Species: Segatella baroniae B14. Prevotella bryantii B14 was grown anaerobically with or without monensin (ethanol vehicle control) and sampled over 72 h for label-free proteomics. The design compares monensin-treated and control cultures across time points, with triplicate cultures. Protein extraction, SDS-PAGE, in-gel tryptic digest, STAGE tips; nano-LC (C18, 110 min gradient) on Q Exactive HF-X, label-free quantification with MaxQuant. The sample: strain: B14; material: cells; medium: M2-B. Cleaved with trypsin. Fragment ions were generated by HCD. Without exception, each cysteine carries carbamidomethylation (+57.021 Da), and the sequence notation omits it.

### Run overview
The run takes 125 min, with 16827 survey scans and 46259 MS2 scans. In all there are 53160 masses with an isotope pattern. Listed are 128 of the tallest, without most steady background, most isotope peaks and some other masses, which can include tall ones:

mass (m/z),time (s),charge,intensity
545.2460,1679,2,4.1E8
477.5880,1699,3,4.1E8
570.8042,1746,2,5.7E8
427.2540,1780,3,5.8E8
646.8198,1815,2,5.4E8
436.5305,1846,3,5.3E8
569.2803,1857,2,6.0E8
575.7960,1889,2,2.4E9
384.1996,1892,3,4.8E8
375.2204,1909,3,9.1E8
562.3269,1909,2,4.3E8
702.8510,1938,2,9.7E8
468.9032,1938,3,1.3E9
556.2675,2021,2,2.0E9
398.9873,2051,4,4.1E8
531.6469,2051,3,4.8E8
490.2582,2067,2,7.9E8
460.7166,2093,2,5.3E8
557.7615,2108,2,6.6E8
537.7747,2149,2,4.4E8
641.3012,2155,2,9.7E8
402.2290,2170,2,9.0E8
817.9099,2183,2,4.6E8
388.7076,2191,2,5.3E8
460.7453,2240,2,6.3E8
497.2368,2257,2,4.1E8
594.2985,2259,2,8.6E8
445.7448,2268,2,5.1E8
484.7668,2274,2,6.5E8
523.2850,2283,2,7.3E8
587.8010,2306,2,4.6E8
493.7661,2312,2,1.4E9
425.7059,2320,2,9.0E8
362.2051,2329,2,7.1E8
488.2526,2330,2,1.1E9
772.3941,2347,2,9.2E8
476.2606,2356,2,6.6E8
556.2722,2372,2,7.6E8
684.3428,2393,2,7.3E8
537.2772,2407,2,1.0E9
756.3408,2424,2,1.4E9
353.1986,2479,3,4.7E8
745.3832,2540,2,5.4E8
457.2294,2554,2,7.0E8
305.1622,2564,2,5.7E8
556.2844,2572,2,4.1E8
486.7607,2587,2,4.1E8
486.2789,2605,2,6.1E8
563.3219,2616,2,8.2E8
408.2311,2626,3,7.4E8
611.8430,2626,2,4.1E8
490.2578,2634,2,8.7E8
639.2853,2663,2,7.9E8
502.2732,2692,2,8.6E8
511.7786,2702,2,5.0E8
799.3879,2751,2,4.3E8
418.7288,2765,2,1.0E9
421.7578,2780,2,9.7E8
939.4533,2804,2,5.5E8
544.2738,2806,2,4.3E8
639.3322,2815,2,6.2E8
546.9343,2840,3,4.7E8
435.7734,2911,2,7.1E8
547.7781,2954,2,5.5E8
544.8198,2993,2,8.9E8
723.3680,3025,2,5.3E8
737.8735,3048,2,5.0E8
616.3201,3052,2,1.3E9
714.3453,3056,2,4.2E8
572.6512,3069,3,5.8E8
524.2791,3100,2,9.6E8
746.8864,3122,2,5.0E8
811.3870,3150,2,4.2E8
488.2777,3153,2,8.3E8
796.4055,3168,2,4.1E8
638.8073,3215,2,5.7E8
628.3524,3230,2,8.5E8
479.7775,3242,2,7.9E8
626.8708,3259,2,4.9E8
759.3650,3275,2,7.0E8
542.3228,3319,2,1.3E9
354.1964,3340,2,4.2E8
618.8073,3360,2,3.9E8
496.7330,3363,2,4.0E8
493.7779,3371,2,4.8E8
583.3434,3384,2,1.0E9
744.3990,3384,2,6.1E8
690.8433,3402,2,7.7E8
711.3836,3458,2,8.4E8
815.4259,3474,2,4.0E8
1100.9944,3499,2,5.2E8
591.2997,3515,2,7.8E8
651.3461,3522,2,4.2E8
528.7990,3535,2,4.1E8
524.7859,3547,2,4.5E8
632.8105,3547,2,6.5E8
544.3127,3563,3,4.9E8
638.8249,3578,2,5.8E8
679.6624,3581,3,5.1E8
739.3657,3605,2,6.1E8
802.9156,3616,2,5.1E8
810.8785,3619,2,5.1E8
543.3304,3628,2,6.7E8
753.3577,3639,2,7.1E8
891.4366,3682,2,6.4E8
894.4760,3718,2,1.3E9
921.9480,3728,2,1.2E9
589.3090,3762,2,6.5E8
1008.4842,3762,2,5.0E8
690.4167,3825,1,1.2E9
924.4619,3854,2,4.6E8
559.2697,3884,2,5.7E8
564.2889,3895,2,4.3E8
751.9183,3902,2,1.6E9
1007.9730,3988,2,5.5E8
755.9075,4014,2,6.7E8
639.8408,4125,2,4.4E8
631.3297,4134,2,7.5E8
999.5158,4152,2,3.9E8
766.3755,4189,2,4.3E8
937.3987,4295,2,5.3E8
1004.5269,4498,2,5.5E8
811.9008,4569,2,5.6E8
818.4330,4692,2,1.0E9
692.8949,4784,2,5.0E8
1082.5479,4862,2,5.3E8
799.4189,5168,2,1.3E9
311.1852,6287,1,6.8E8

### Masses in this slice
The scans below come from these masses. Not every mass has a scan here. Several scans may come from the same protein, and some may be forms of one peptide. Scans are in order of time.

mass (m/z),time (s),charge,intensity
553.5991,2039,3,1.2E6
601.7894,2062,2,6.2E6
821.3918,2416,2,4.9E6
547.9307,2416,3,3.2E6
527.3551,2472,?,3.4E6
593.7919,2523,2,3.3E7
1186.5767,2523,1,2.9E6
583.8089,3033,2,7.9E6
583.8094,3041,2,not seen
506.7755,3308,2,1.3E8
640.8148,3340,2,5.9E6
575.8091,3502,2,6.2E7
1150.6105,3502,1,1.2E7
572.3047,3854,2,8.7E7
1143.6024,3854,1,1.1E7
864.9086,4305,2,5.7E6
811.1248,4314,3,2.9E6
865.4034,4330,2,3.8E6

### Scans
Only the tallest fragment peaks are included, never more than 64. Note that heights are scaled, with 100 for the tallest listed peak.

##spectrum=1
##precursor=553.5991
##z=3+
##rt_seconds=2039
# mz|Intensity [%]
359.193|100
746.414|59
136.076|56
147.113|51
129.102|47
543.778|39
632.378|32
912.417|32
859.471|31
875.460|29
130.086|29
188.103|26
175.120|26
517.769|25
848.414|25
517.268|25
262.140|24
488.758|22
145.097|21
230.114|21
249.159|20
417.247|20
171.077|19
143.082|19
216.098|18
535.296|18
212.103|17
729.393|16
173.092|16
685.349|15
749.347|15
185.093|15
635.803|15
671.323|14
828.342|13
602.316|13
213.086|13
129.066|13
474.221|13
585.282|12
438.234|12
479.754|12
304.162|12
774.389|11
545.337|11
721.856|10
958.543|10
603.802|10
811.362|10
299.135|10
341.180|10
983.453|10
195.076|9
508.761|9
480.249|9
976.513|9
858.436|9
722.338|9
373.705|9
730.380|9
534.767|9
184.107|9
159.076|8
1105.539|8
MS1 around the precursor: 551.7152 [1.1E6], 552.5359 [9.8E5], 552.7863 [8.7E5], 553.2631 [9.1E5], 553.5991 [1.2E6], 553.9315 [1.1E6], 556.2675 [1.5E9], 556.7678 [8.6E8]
Putative peptide: NTTATGSLYM(+15.99)KDPDK via the M+1 peak 0.99
From: Outer membrane lipoprotein carrier protein LolA (PBR_1471, D8DTI7, Segatella baroniae)
Fragment ions:
129.10 y1-H2O
130.09 y1-NH3
136.08 immonium Y
147.11 y1
188.10 a2
212.10 internal-ATG-H2O
216.10 b2
230.11 internal-ATG
262.14 y2
299.14 b3-H2O
341.18 y3-H2O
359.19 y3
474.22 y4
585.28 y10++
602.32 y5
603.80 y11-CH4SO++
635.80 y11++
671.32 y12++
685.35 y6-CH4SO
749.35 y6
848.41 y7-CH4SO
912.42 y7

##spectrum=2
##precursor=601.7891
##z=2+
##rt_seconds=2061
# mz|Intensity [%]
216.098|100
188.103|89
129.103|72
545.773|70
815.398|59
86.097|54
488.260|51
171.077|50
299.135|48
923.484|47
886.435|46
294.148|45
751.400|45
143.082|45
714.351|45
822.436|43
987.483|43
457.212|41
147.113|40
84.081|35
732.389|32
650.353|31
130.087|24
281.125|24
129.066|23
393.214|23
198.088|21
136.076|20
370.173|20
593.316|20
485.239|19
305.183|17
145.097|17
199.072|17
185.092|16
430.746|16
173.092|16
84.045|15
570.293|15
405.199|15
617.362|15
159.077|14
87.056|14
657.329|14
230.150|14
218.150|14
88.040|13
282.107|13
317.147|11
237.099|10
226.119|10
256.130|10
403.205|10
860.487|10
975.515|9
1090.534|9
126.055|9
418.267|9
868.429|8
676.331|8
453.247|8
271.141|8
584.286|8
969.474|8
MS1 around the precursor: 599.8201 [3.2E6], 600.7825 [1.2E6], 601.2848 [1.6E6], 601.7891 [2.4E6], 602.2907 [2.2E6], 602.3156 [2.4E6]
Putative peptide: NTTATGSLYM(+15.99)K 0.99
From: Outer membrane lipoprotein carrier protein LolA (PBR_1471, D8DTI7, Segatella baroniae)
Fragment ions:
84.08 immonium K-NH3
86.10 immonium L/I
87.06 a1
129.10 y1-H2O
130.09 y1-NH3
136.08 immonium Y
145.10 internal-TA-CO
147.11 y1
159.08 internal-TG
173.09 internal-TA
188.10 a2
198.09 b2-H2O
199.07 b2-NH3
216.10 b2
230.15 y2-CH4SO
294.15 y2
299.14 b3-H2O
317.15 b3
370.17 b4-H2O
393.21 y3-CH4SO
457.21 y3
485.24 y9-H2O++
570.29 y4
650.35 y6-CH4SO
657.33 y5
714.35 y6
751.40 y7-CH4SO
815.40 y7
822.44 y8-CH4SO
868.43 y8-H2O
886.44 y8
923.48 y9-CH4SO
969.47 y9-H2O
987.48 y9

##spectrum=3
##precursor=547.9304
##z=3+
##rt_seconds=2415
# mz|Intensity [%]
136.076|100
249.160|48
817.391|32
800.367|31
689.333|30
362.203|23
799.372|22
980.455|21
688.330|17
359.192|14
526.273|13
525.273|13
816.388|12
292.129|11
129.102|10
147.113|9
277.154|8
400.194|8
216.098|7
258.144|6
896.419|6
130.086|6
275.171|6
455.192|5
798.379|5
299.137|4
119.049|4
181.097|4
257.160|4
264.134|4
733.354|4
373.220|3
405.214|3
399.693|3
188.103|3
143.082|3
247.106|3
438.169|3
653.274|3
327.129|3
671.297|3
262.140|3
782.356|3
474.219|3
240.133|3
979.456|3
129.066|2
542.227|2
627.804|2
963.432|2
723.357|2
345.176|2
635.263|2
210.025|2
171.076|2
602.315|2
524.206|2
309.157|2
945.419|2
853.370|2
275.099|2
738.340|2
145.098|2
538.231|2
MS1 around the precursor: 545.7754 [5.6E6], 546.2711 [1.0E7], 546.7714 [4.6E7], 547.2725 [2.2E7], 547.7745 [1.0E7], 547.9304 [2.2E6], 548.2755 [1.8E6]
Compared with scan 2, this peptide measures about 439.21 Da heavier. Recurring here: scan 2's b2 and y1. Moved by the same mass: that scan's y2 to 733.35 (y6 here), y3 to 896.42 (y7 here).
Putative peptide: NTTATGSLYMKDPDK 0.99
From: Outer membrane lipoprotein carrier protein LolA (PBR_1471, D8DTI7, Segatella baroniae)
Fragment ions:
129.10 y1-H2O
130.09 y1-NH3
136.08 immonium Y
147.11 y1
188.10 a2
216.10 b2
240.13 internal-GSL-H2O
258.14 internal-GSL
262.14 y2
299.14 b3-H2O
359.19 y3
474.22 y4
538.23 internal-YMKD
602.32 y5
627.80 y11++
733.35 y6
896.42 y7
Likely interfering peptide: LYQYYSQK, 2+, precursor 546.77. Ions: y2 275.17, b2 277.15, y3 362.20, b3 405.21, y5 688.33, y6 816.39, y7 979.46

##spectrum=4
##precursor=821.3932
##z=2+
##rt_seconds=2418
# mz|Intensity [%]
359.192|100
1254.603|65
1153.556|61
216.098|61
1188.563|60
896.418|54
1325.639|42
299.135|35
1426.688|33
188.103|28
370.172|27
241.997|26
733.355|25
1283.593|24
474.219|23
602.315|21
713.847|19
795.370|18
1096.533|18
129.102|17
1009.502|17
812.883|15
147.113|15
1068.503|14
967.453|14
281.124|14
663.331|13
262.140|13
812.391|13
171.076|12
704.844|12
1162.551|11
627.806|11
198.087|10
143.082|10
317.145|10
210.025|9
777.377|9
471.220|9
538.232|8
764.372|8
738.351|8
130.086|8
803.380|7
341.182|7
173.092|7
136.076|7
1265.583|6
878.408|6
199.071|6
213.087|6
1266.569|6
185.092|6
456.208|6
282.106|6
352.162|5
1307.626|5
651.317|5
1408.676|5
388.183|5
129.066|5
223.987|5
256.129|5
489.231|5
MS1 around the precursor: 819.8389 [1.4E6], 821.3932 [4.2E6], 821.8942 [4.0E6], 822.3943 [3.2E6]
The same neutral mass as scan 3, in a different charge state and at about the same time. Recurring here: scan 3's y1, y2, y3, y4, y5, y6, y7 and y11++.
Putative peptide: NTTATGSLYMKDPDK 0.99
From: Outer membrane lipoprotein carrier protein LolA (PBR_1471, D8DTI7, Segatella baroniae)
Fragment ions:
129.10 y1-H2O
130.09 y1-NH3
136.08 immonium Y
147.11 y1
173.09 internal-TA
185.09 internal-DP-CO
188.10 a2
198.09 b2-H2O
199.07 b2-NH3
213.09 internal-DP
216.10 b2
262.14 y2
299.14 b3-H2O
317.15 b3
341.18 y3-H2O
359.19 y3
370.17 b4-H2O
388.18 b4
456.21 y4-H2O
471.22 b5-H2O
474.22 y4
489.23 b5
538.23 internal-YMKD
602.32 y5
627.81 y11++
704.84 y13-H2O++
713.85 y13++
733.36 y6
764.37 y14++
812.39 p-H2O++
812.88 p-NH3++
878.41 y7-H2O
896.42 y7
1009.50 y8
1096.53 y9
1153.56 y10
1254.60 y11
1265.58 b12-H2O
1266.57 b12-NH3
1283.59 b12
1307.63 y12-H2O
1325.64 y12
1408.68 y13-H2O
1426.69 y13

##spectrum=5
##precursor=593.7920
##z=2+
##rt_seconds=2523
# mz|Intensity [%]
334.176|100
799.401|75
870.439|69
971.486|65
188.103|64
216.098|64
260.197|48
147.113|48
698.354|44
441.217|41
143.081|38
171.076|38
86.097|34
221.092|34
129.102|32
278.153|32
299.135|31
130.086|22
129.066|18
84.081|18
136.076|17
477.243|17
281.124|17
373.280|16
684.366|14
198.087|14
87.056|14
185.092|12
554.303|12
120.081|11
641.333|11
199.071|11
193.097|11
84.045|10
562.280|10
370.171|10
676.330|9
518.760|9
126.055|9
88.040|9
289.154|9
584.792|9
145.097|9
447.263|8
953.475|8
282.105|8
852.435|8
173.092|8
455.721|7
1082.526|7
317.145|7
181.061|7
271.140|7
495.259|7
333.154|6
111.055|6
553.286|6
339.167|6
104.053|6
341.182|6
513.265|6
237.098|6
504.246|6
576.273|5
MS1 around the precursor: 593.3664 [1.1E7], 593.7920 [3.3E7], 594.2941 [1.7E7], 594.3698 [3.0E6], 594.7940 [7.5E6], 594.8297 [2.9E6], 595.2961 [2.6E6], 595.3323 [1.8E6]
Against scan 2, the neutral mass is about 15.99 Da lighter. The peaks in common include scan 2's b2, b3 and y1. Shifted by that mass: scan 2's y2 to 278.15, y3 to 441.22, y4 to 554.30, y5 to 641.33, y6 to 698.35.
Putative peptide: NTTATGSLYMK 0.99
From: Outer membrane lipoprotein carrier protein LolA (PBR_1471, D8DTI7, Segatella baroniae)
Fragment ions:
84.08 immonium K-NH3
86.10 immonium L/I
87.06 a1
104.05 immonium M
129.10 y1-H2O
130.09 y1-NH3
136.08 immonium Y
145.10 internal-TA-CO
147.11 y1
173.09 internal-TA
188.10 a2
198.09 b2-H2O
199.07 b2-NH3
216.10 b2
278.15 y2
289.15 a3
299.14 b3-H2O
317.15 b3
370.17 b4-H2O
441.22 y3
477.24 y9-H2O++
554.30 y4
584.79 p-H2O++
641.33 y5
698.35 y6
799.40 y7
852.44 y8-H2O
870.44 y8
953.48 y9-H2O
971.49 y9

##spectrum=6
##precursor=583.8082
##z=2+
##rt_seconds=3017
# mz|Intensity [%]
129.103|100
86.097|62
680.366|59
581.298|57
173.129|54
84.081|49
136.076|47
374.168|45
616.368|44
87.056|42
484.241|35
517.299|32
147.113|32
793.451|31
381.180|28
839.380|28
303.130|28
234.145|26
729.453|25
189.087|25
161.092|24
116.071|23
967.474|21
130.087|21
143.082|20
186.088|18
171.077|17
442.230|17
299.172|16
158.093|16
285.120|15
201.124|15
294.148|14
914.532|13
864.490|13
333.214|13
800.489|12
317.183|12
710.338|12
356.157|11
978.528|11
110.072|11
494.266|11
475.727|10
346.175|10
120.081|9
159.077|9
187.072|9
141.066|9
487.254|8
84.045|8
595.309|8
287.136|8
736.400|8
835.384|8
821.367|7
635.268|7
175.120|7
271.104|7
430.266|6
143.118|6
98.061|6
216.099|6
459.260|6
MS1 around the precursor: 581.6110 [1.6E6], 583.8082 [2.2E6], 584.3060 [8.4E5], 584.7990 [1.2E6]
Putative peptide: STNALVSLSM(+15.99)K 0.99
From: Outer membrane lipoprotein carrier protein LolA (PBR_1471, D8DTI7, Segatella baroniae)
Fragment ions:
84.08 immonium K-NH3
86.10 immonium L/I
87.06 immonium N
129.10 y1-H2O
130.09 y1-NH3
147.11 y1
161.09 a2
171.08 b2-H2O
189.09 b2
285.12 b3-H2O
287.14 internal-TNA
294.15 y2
299.17 internal-NAL
303.13 b3
317.18 y3-CH4SO
346.18 a4
356.16 b4-H2O
374.17 b4
381.18 y3
430.27 y4-CH4SO
459.26 a5
487.25 b5
494.27 y4
517.30 y5-CH4SO
581.30 y5
616.37 y6-CH4SO
680.37 y6
729.45 y7-CH4SO
793.45 y7
800.49 y8-CH4SO
864.49 y8
914.53 y9-CH4SO
978.53 y9

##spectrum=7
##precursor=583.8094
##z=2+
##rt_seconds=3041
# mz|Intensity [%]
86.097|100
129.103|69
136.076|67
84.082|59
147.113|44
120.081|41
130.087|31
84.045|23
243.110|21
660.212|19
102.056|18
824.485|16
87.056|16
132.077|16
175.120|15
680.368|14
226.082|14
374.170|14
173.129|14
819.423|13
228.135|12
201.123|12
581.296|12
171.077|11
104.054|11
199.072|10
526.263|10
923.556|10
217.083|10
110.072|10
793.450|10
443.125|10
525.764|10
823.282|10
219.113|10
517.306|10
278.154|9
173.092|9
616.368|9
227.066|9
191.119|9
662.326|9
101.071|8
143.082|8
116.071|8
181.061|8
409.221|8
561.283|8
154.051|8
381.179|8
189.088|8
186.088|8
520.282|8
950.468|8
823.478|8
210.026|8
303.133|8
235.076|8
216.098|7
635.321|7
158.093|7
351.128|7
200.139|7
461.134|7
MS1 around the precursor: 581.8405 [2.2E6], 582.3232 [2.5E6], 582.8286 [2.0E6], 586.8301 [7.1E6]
Same precursor as scan 6 and at about the same time. Recurring here: that scan's b2, b3, b4, y1, y3, y5, y6 and y7.
Putative peptide: STNALVSLSM(+15.99)K 0.99
From: Outer membrane lipoprotein carrier protein LolA (PBR_1471, D8DTI7, Segatella baroniae)
Fragment ions:
84.08 immonium K-NH3
86.10 immonium L/I
87.06 immonium N
104.05 immonium M
129.10 y1-H2O
130.09 y1-NH3
147.11 y1
171.08 b2-H2O
189.09 b2
303.13 b3
374.17 b4
381.18 y3
581.30 y5
616.37 y6-CH4SO
680.37 y6
793.45 y7

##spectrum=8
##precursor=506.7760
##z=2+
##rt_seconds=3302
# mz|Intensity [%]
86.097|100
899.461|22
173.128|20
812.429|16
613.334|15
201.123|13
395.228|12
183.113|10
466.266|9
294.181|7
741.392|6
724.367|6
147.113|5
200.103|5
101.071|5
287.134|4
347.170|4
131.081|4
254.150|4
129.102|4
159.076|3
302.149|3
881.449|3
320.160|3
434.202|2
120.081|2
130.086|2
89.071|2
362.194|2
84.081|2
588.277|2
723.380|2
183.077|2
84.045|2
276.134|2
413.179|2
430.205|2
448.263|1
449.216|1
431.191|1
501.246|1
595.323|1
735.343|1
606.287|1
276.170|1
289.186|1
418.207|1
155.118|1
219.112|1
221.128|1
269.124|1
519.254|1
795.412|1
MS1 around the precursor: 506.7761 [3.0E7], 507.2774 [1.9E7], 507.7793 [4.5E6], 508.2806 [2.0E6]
Putative peptide: ISAQFATFK 0.99
From: Outer membrane lipoprotein carrier protein LolA (PBR_1471, D8DTI7, Segatella baroniae)
Fragment ions:
84.05 immonium Q-NH3
84.08 immonium K-NH3
86.10 immonium L/I
101.07 immonium Q
120.08 immonium F
129.10 y1-H2O
130.09 y1-NH3
131.08 internal-SA-CO
147.11 y1
159.08 internal-SA
173.13 a2
183.11 b2-H2O
200.10 internal-AQ
201.12 b2
219.11 internal-FA
254.15 b3-H2O
269.12 internal-SAQ-H2O
276.13 internal-QF
276.17 y2-H2O
287.13 internal-SAQ
294.18 y2
302.15 internal-FAT-H2O
320.16 internal-FAT
347.17 internal-AQF
362.19 y6-H2O++
395.23 y3
418.21 internal-AQFA
434.20 internal-SAQF
466.27 y4
595.32 y5-H2O
613.33 y5
723.38 y6-H2O
724.37 y6-NH3
741.39 y6
812.43 y7
881.45 y8-H2O
899.46 y8

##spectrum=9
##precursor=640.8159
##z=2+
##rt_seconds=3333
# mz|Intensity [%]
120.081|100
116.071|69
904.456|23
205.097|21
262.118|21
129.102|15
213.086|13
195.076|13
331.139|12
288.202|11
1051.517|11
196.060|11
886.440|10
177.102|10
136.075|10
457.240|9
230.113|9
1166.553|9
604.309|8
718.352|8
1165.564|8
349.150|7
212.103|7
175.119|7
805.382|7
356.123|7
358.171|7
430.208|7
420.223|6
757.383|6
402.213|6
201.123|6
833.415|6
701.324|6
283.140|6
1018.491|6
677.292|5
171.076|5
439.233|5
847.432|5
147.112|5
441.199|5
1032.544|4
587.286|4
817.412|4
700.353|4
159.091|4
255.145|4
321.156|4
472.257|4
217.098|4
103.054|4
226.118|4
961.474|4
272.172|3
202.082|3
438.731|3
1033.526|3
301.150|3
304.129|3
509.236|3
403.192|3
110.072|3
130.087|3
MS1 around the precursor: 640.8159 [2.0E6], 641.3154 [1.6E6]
Putative peptide: FGGSVNDKVFNP 0.99
From: Outer membrane lipoprotein carrier protein LolA (PBR_1471, D8DTI7, Segatella baroniae)
Fragment ions:
116.07 y1
120.08 immonium F
177.10 a2
202.08 internal-GGS
205.10 b2
212.10 y2-H2O
213.09 y2-NH3
230.11 y2
262.12 b3
283.14 internal-SVN-H2O
301.15 internal-SVN
321.16 a4
331.14 b4-H2O
349.15 b4
358.17 internal-NDK
403.19 b8++
430.21 b5-H2O
457.24 internal-VNDK
677.29 b7
805.38 b8
833.42 y7
886.44 b9-H2O
904.46 b9
1051.52 b10
1165.56 b11

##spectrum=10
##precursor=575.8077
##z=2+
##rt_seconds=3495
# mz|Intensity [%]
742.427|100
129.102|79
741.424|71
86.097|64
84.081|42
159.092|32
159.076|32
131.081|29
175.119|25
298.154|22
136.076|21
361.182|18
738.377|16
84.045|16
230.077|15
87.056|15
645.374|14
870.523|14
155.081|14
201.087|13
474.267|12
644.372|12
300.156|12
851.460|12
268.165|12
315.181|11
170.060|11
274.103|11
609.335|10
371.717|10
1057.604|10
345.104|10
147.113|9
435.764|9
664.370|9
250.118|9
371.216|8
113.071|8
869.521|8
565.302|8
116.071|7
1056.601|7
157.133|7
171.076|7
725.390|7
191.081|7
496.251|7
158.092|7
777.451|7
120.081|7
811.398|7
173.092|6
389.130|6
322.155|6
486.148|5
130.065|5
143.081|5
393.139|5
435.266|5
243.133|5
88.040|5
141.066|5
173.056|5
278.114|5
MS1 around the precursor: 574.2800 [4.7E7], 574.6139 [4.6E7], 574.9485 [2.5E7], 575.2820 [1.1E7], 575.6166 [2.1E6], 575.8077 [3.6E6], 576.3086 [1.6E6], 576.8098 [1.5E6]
Putative peptide: EAVIELSAYR 0.90
Fragment ions:
84.05 immonium E-H2O
86.10 immonium L/I
136.08 immonium Y
158.09 y1-NH3
173.09 a2
175.12 y1
201.09 b2
300.16 b3
361.18 y6-NH3++
496.25 y4
609.34 y5
738.38 y6
851.46 y7
Likely interfering peptide: TGDDNYWKPGLIGER, 3+, precursor 574.28. Ions: b2 159.08, b3 274.10, b4 389.13, y4 474.27, y6 644.37, y7 741.42, y8 869.52

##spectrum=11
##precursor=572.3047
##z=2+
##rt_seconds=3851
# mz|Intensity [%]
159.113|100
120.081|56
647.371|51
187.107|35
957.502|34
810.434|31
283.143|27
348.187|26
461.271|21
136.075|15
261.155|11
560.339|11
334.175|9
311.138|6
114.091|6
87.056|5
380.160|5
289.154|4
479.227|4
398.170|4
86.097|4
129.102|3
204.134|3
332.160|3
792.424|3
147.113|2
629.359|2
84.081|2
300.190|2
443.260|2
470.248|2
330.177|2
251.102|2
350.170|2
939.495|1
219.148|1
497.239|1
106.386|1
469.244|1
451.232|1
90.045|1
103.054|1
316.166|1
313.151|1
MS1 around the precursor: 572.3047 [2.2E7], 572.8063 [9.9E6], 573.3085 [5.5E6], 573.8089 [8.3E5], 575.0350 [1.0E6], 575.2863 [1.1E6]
Putative peptide: SVFYSVLSGGK 0.99
From: Outer membrane lipoprotein carrier protein LolA (PBR_1471, D8DTI7, Segatella baroniae)
Fragment ions:
84.08 immonium K-NH3
86.10 immonium L/I
120.08 immonium F
129.10 y1-H2O
136.08 immonium Y
147.11 y1
159.11 a2
187.11 b2
204.13 y2
251.10 internal-YS
261.16 y3
283.14 internal-FY-CO
300.19 internal-SVL
311.14 internal-FY
316.17 b3-H2O
330.18 y4-H2O
332.16 internal-YSV-H2O
334.18 b3
348.19 y4
350.17 internal-YSV
380.16 internal-FYS-H2O
398.17 internal-FYS
443.26 y5-H2O
461.27 y5
469.24 a4
470.25 y9-H2O++
479.23 b4-H2O
497.24 b4
560.34 y6
629.36 y7-H2O
647.37 y7
792.42 y8-H2O
810.43 y8
939.50 y9-H2O
957.50 y9

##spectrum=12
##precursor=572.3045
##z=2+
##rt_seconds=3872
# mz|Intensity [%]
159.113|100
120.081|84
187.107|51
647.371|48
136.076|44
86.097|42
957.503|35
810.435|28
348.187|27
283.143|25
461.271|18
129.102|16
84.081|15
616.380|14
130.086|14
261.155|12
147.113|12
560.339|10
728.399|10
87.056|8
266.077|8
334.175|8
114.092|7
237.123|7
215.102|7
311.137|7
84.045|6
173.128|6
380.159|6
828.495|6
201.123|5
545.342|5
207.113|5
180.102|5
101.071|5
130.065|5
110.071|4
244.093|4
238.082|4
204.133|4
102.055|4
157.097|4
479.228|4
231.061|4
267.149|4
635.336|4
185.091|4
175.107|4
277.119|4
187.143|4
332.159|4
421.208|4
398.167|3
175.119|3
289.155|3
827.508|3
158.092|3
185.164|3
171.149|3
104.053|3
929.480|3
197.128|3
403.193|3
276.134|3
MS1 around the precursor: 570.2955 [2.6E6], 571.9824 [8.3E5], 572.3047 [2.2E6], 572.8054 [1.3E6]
The same precursor as scan 11 and at about the same time. Recurring here: that scan's y2, y3, y4, y5, y6, y7, y8 and y9.
Putative peptide: SVFYSVLSGGK 0.99
From: Outer membrane lipoprotein carrier protein LolA (PBR_1471, D8DTI7, Segatella baroniae)
Fragment ions:
84.08 immonium K-NH3
86.10 immonium L/I
120.08 immonium F
129.10 y1-H2O
130.09 y1-NH3
136.08 immonium Y
147.11 y1
159.11 a2
173.13 internal-LS-CO
187.11 b2
201.12 internal-LS
204.13 y2
261.16 y3
283.14 internal-FY-CO
311.14 internal-FY
334.18 b3
348.19 y4
380.16 internal-FYS-H2O
398.17 internal-FYS
461.27 y5
479.23 b4-H2O
560.34 y6
647.37 y7
810.44 y8
957.50 y9

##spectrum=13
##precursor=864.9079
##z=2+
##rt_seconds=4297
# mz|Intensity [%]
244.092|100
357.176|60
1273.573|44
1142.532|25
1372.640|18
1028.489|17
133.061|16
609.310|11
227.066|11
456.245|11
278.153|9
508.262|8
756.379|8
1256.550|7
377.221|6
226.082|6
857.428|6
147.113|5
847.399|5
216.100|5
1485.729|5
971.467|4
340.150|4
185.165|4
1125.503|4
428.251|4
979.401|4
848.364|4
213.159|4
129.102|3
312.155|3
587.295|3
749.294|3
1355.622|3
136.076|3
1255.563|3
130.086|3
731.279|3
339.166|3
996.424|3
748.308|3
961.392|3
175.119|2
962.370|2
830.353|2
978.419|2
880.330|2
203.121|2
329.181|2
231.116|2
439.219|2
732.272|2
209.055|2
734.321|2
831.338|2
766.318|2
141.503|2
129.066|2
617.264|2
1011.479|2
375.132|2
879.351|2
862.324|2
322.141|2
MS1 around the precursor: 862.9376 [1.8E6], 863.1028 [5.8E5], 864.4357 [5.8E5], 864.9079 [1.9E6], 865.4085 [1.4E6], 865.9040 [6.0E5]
Putative peptide: DQLVMNGNTFTMVMK 0.99
From: Outer membrane lipoprotein carrier protein LolA (PBR_1471, D8DTI7, Segatella baroniae)
Fragment ions:
129.10 y1-H2O
130.09 y1-NH3
147.11 y1
185.17 internal-LV-CO
203.12 internal-VM-CO
213.16 internal-LV
216.10 a2
226.08 b2-H2O
227.07 b2-NH3
231.12 internal-VM
244.09 b2
278.15 y2
329.18 a3
339.17 b3-H2O
340.15 b3-NH3
357.18 b3
377.22 y3
428.25 a4
439.22 b4-NH3
456.25 b4
508.26 y4
609.31 y5
756.38 y6
857.43 y7
971.47 y8
1028.49 y9
1125.50 y10-NH3
1142.53 y10
1255.56 y11-H2O
1256.55 y11-NH3
1273.57 y11
1355.62 y12-NH3
1372.64 y12
1485.73 y13

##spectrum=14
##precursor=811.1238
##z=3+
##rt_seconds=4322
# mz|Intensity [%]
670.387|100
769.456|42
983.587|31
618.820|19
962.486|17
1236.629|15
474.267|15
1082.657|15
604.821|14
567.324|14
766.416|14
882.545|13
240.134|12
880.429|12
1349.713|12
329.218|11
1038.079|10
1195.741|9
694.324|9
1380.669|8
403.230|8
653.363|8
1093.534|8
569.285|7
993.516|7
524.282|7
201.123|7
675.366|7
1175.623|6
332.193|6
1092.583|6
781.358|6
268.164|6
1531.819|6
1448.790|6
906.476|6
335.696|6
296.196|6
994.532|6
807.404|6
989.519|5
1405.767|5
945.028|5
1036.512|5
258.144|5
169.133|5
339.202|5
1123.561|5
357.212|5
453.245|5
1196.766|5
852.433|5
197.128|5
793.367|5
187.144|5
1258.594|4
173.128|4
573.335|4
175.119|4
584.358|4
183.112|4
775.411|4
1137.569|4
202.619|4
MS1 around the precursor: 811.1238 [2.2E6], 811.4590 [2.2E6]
Putative peptide: LSGVSVAQSGHNVLVTIVPVAANAK 0.99
From: Outer membrane lipoprotein carrier protein LolA (PBR_1471, D8DTI7, Segatella baroniae)
Fragment ions:
169.13 internal-VP-CO
173.13 a2
183.11 b2-H2O
197.13 internal-VP
201.12 b2
240.13 b3-H2O
258.14 b3
268.16 internal-PVA
296.20 internal-VPV
329.22 a4
332.19 y3
335.70 y7++
339.20 b4-H2O
357.21 b4
403.23 y4
453.25 internal-PVAAN
474.27 y5
524.28 internal-PVAANA
569.29 b12++
573.34 y6
618.82 b13++
653.36 y7-NH3
670.39 y7
675.37 b14++
766.42 b16-H2O++
769.46 y8
775.41 b16++
882.55 y9
945.03 y19++
983.59 y10
1038.08 y21++
1082.66 y11
1137.57 b12
1195.74 y12
1236.63 b13
1349.71 b14
1448.79 b15
1531.82 b16-H2O

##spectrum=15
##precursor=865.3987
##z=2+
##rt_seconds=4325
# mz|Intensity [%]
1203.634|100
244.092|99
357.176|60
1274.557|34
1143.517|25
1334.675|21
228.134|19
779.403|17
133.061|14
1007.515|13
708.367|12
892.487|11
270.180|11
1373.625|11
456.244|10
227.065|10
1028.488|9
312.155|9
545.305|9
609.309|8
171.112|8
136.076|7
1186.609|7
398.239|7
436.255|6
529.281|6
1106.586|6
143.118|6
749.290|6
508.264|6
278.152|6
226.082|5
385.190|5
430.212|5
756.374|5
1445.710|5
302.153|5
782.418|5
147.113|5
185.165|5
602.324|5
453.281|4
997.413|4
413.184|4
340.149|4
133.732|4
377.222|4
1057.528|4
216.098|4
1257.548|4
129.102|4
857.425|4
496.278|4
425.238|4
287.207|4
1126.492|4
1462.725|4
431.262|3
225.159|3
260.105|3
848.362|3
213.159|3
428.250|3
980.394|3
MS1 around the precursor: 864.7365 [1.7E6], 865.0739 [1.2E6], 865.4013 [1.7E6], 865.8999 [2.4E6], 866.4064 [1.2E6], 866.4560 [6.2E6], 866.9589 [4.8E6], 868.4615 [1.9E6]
Against scan 13, the neutral mass is about 0.98 Da heavier. Shared peaks include that scan's y1, y2, y3, y4, y5, y6, y7 and y9. Moved by the same mass: scan 13's y10 to 1143.52, y11 to 1274.56, y12 to 1373.63.
Putative peptide: DQLVMN(+0.98)GNTFTMVMK 0.98
From: Outer membrane lipoprotein carrier protein LolA (PBR_1471, D8DTI7, Segatella baroniae)
Fragment ions:
129.10 y1-H2O
147.11 y1
185.17 internal-LV-CO
213.16 internal-LV
216.10 a2
226.08 b2-H2O
227.07 b2-NH3
244.09 b2
278.15 y2
340.15 b3-NH3
357.18 b3
377.22 y3
428.25 a4
456.24 b4
508.26 y4
609.31 y5
756.37 y6
857.43 y7
1028.49 y9
1126.49 y10-NH3
1143.52 y10
1274.56 y11
1373.63 y12

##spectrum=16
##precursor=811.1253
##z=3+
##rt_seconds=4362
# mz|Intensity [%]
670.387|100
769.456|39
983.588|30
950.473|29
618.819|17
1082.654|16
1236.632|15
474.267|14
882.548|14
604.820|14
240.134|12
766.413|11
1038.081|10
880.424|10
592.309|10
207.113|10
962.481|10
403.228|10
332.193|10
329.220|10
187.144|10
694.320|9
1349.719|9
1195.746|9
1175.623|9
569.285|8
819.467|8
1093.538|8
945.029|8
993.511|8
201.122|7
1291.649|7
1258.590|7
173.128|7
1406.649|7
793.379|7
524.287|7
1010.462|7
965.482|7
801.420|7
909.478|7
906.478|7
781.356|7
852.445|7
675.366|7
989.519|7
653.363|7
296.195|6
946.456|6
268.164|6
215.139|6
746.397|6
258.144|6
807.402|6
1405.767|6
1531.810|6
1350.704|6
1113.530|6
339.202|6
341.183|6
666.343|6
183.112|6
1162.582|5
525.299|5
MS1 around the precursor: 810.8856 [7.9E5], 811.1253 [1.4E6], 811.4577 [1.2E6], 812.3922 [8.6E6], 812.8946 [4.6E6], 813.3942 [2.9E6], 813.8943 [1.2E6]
The same precursor as scan 14. Shared peaks include that scan's y7, y8, y9, y10, y11, y12, y19++ and y21++.
Putative peptide: LSGVSVAQSGHNVLVTIVPVAANAK 0.99
From: Outer membrane lipoprotein carrier protein LolA (PBR_1471, D8DTI7, Segatella baroniae)
Fragment ions:
173.13 a2
183.11 b2-H2O
187.14 internal-TI-CO
201.12 b2
215.14 internal-TI
240.13 b3-H2O
258.14 b3
268.16 internal-PVA
296.20 internal-VPV
332.19 y3
339.20 b4-H2O
403.23 y4
474.27 y5
525.30 b6-H2O
569.29 b12++
618.82 b13++
653.36 y7-NH3
670.39 y7
675.37 b14++
766.41 b16-H2O++
769.46 y8
882.55 y9
945.03 y19++
983.59 y10
1038.08 y21++
1082.65 y11
1195.75 y12
1236.63 b13
1349.72 b14
1531.81 b16-H2O

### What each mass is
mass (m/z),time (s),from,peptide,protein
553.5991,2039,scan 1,NTTATGSLYM(+15.99)KDPDK via the M+1 peak,Outer membrane lipoprotein carrier protein LolA (D8DTI7)
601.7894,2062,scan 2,NTTATGSLYM(+15.99)K,Outer membrane lipoprotein carrier protein LolA (D8DTI7)
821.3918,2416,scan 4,NTTATGSLYMKDPDK,Outer membrane lipoprotein carrier protein LolA (D8DTI7)
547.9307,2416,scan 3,NTTATGSLYMKDPDK,Outer membrane lipoprotein carrier protein LolA (D8DTI7)
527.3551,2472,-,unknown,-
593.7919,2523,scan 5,NTTATGSLYMK,Outer membrane lipoprotein carrier protein LolA (D8DTI7)
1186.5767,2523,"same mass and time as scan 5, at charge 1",NTTATGSLYMK,Outer membrane lipoprotein carrier protein LolA (D8DTI7)
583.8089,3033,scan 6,STNALVSLSM(+15.99)K,Outer membrane lipoprotein carrier protein LolA (D8DTI7)
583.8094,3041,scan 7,STNALVSLSM(+15.99)K,Outer membrane lipoprotein carrier protein LolA (D8DTI7)
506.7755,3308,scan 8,ISAQFATFK,Outer membrane lipoprotein carrier protein LolA (D8DTI7)
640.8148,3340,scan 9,FGGSVNDKVFNP,Outer membrane lipoprotein carrier protein LolA (D8DTI7)
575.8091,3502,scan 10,EAVIELSAYR,-
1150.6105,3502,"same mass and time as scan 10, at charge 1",EAVIELSAYR,-
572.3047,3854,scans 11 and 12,SVFYSVLSGGK,Outer membrane lipoprotein carrier protein LolA (D8DTI7)
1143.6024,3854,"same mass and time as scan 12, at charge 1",SVFYSVLSGGK,Outer membrane lipoprotein carrier protein LolA (D8DTI7)
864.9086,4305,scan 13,DQLVMNGNTFTMVMK,Outer membrane lipoprotein carrier protein LolA (D8DTI7)
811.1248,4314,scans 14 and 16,LSGVSVAQSGHNVLVTIVPVAANAK,Outer membrane lipoprotein carrier protein LolA (D8DTI7)
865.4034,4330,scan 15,DQLVMN(+0.98)GNTFTMVMK,Outer membrane lipoprotein carrier protein LolA (D8DTI7)

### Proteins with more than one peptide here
- Scans 1, 2, 3, 4, 5, 6, 7, 8, 9, 11, 12, 13, 14, 15 and 16: 8 peptides of Outer membrane lipoprotein carrier protein LolA (PBR_1471, D8DTI7, Segatella baroniae). These scans cover residues 54-68, 78-92, 102-121, 127-151, 168-178 and 194-205 of its 205 residues.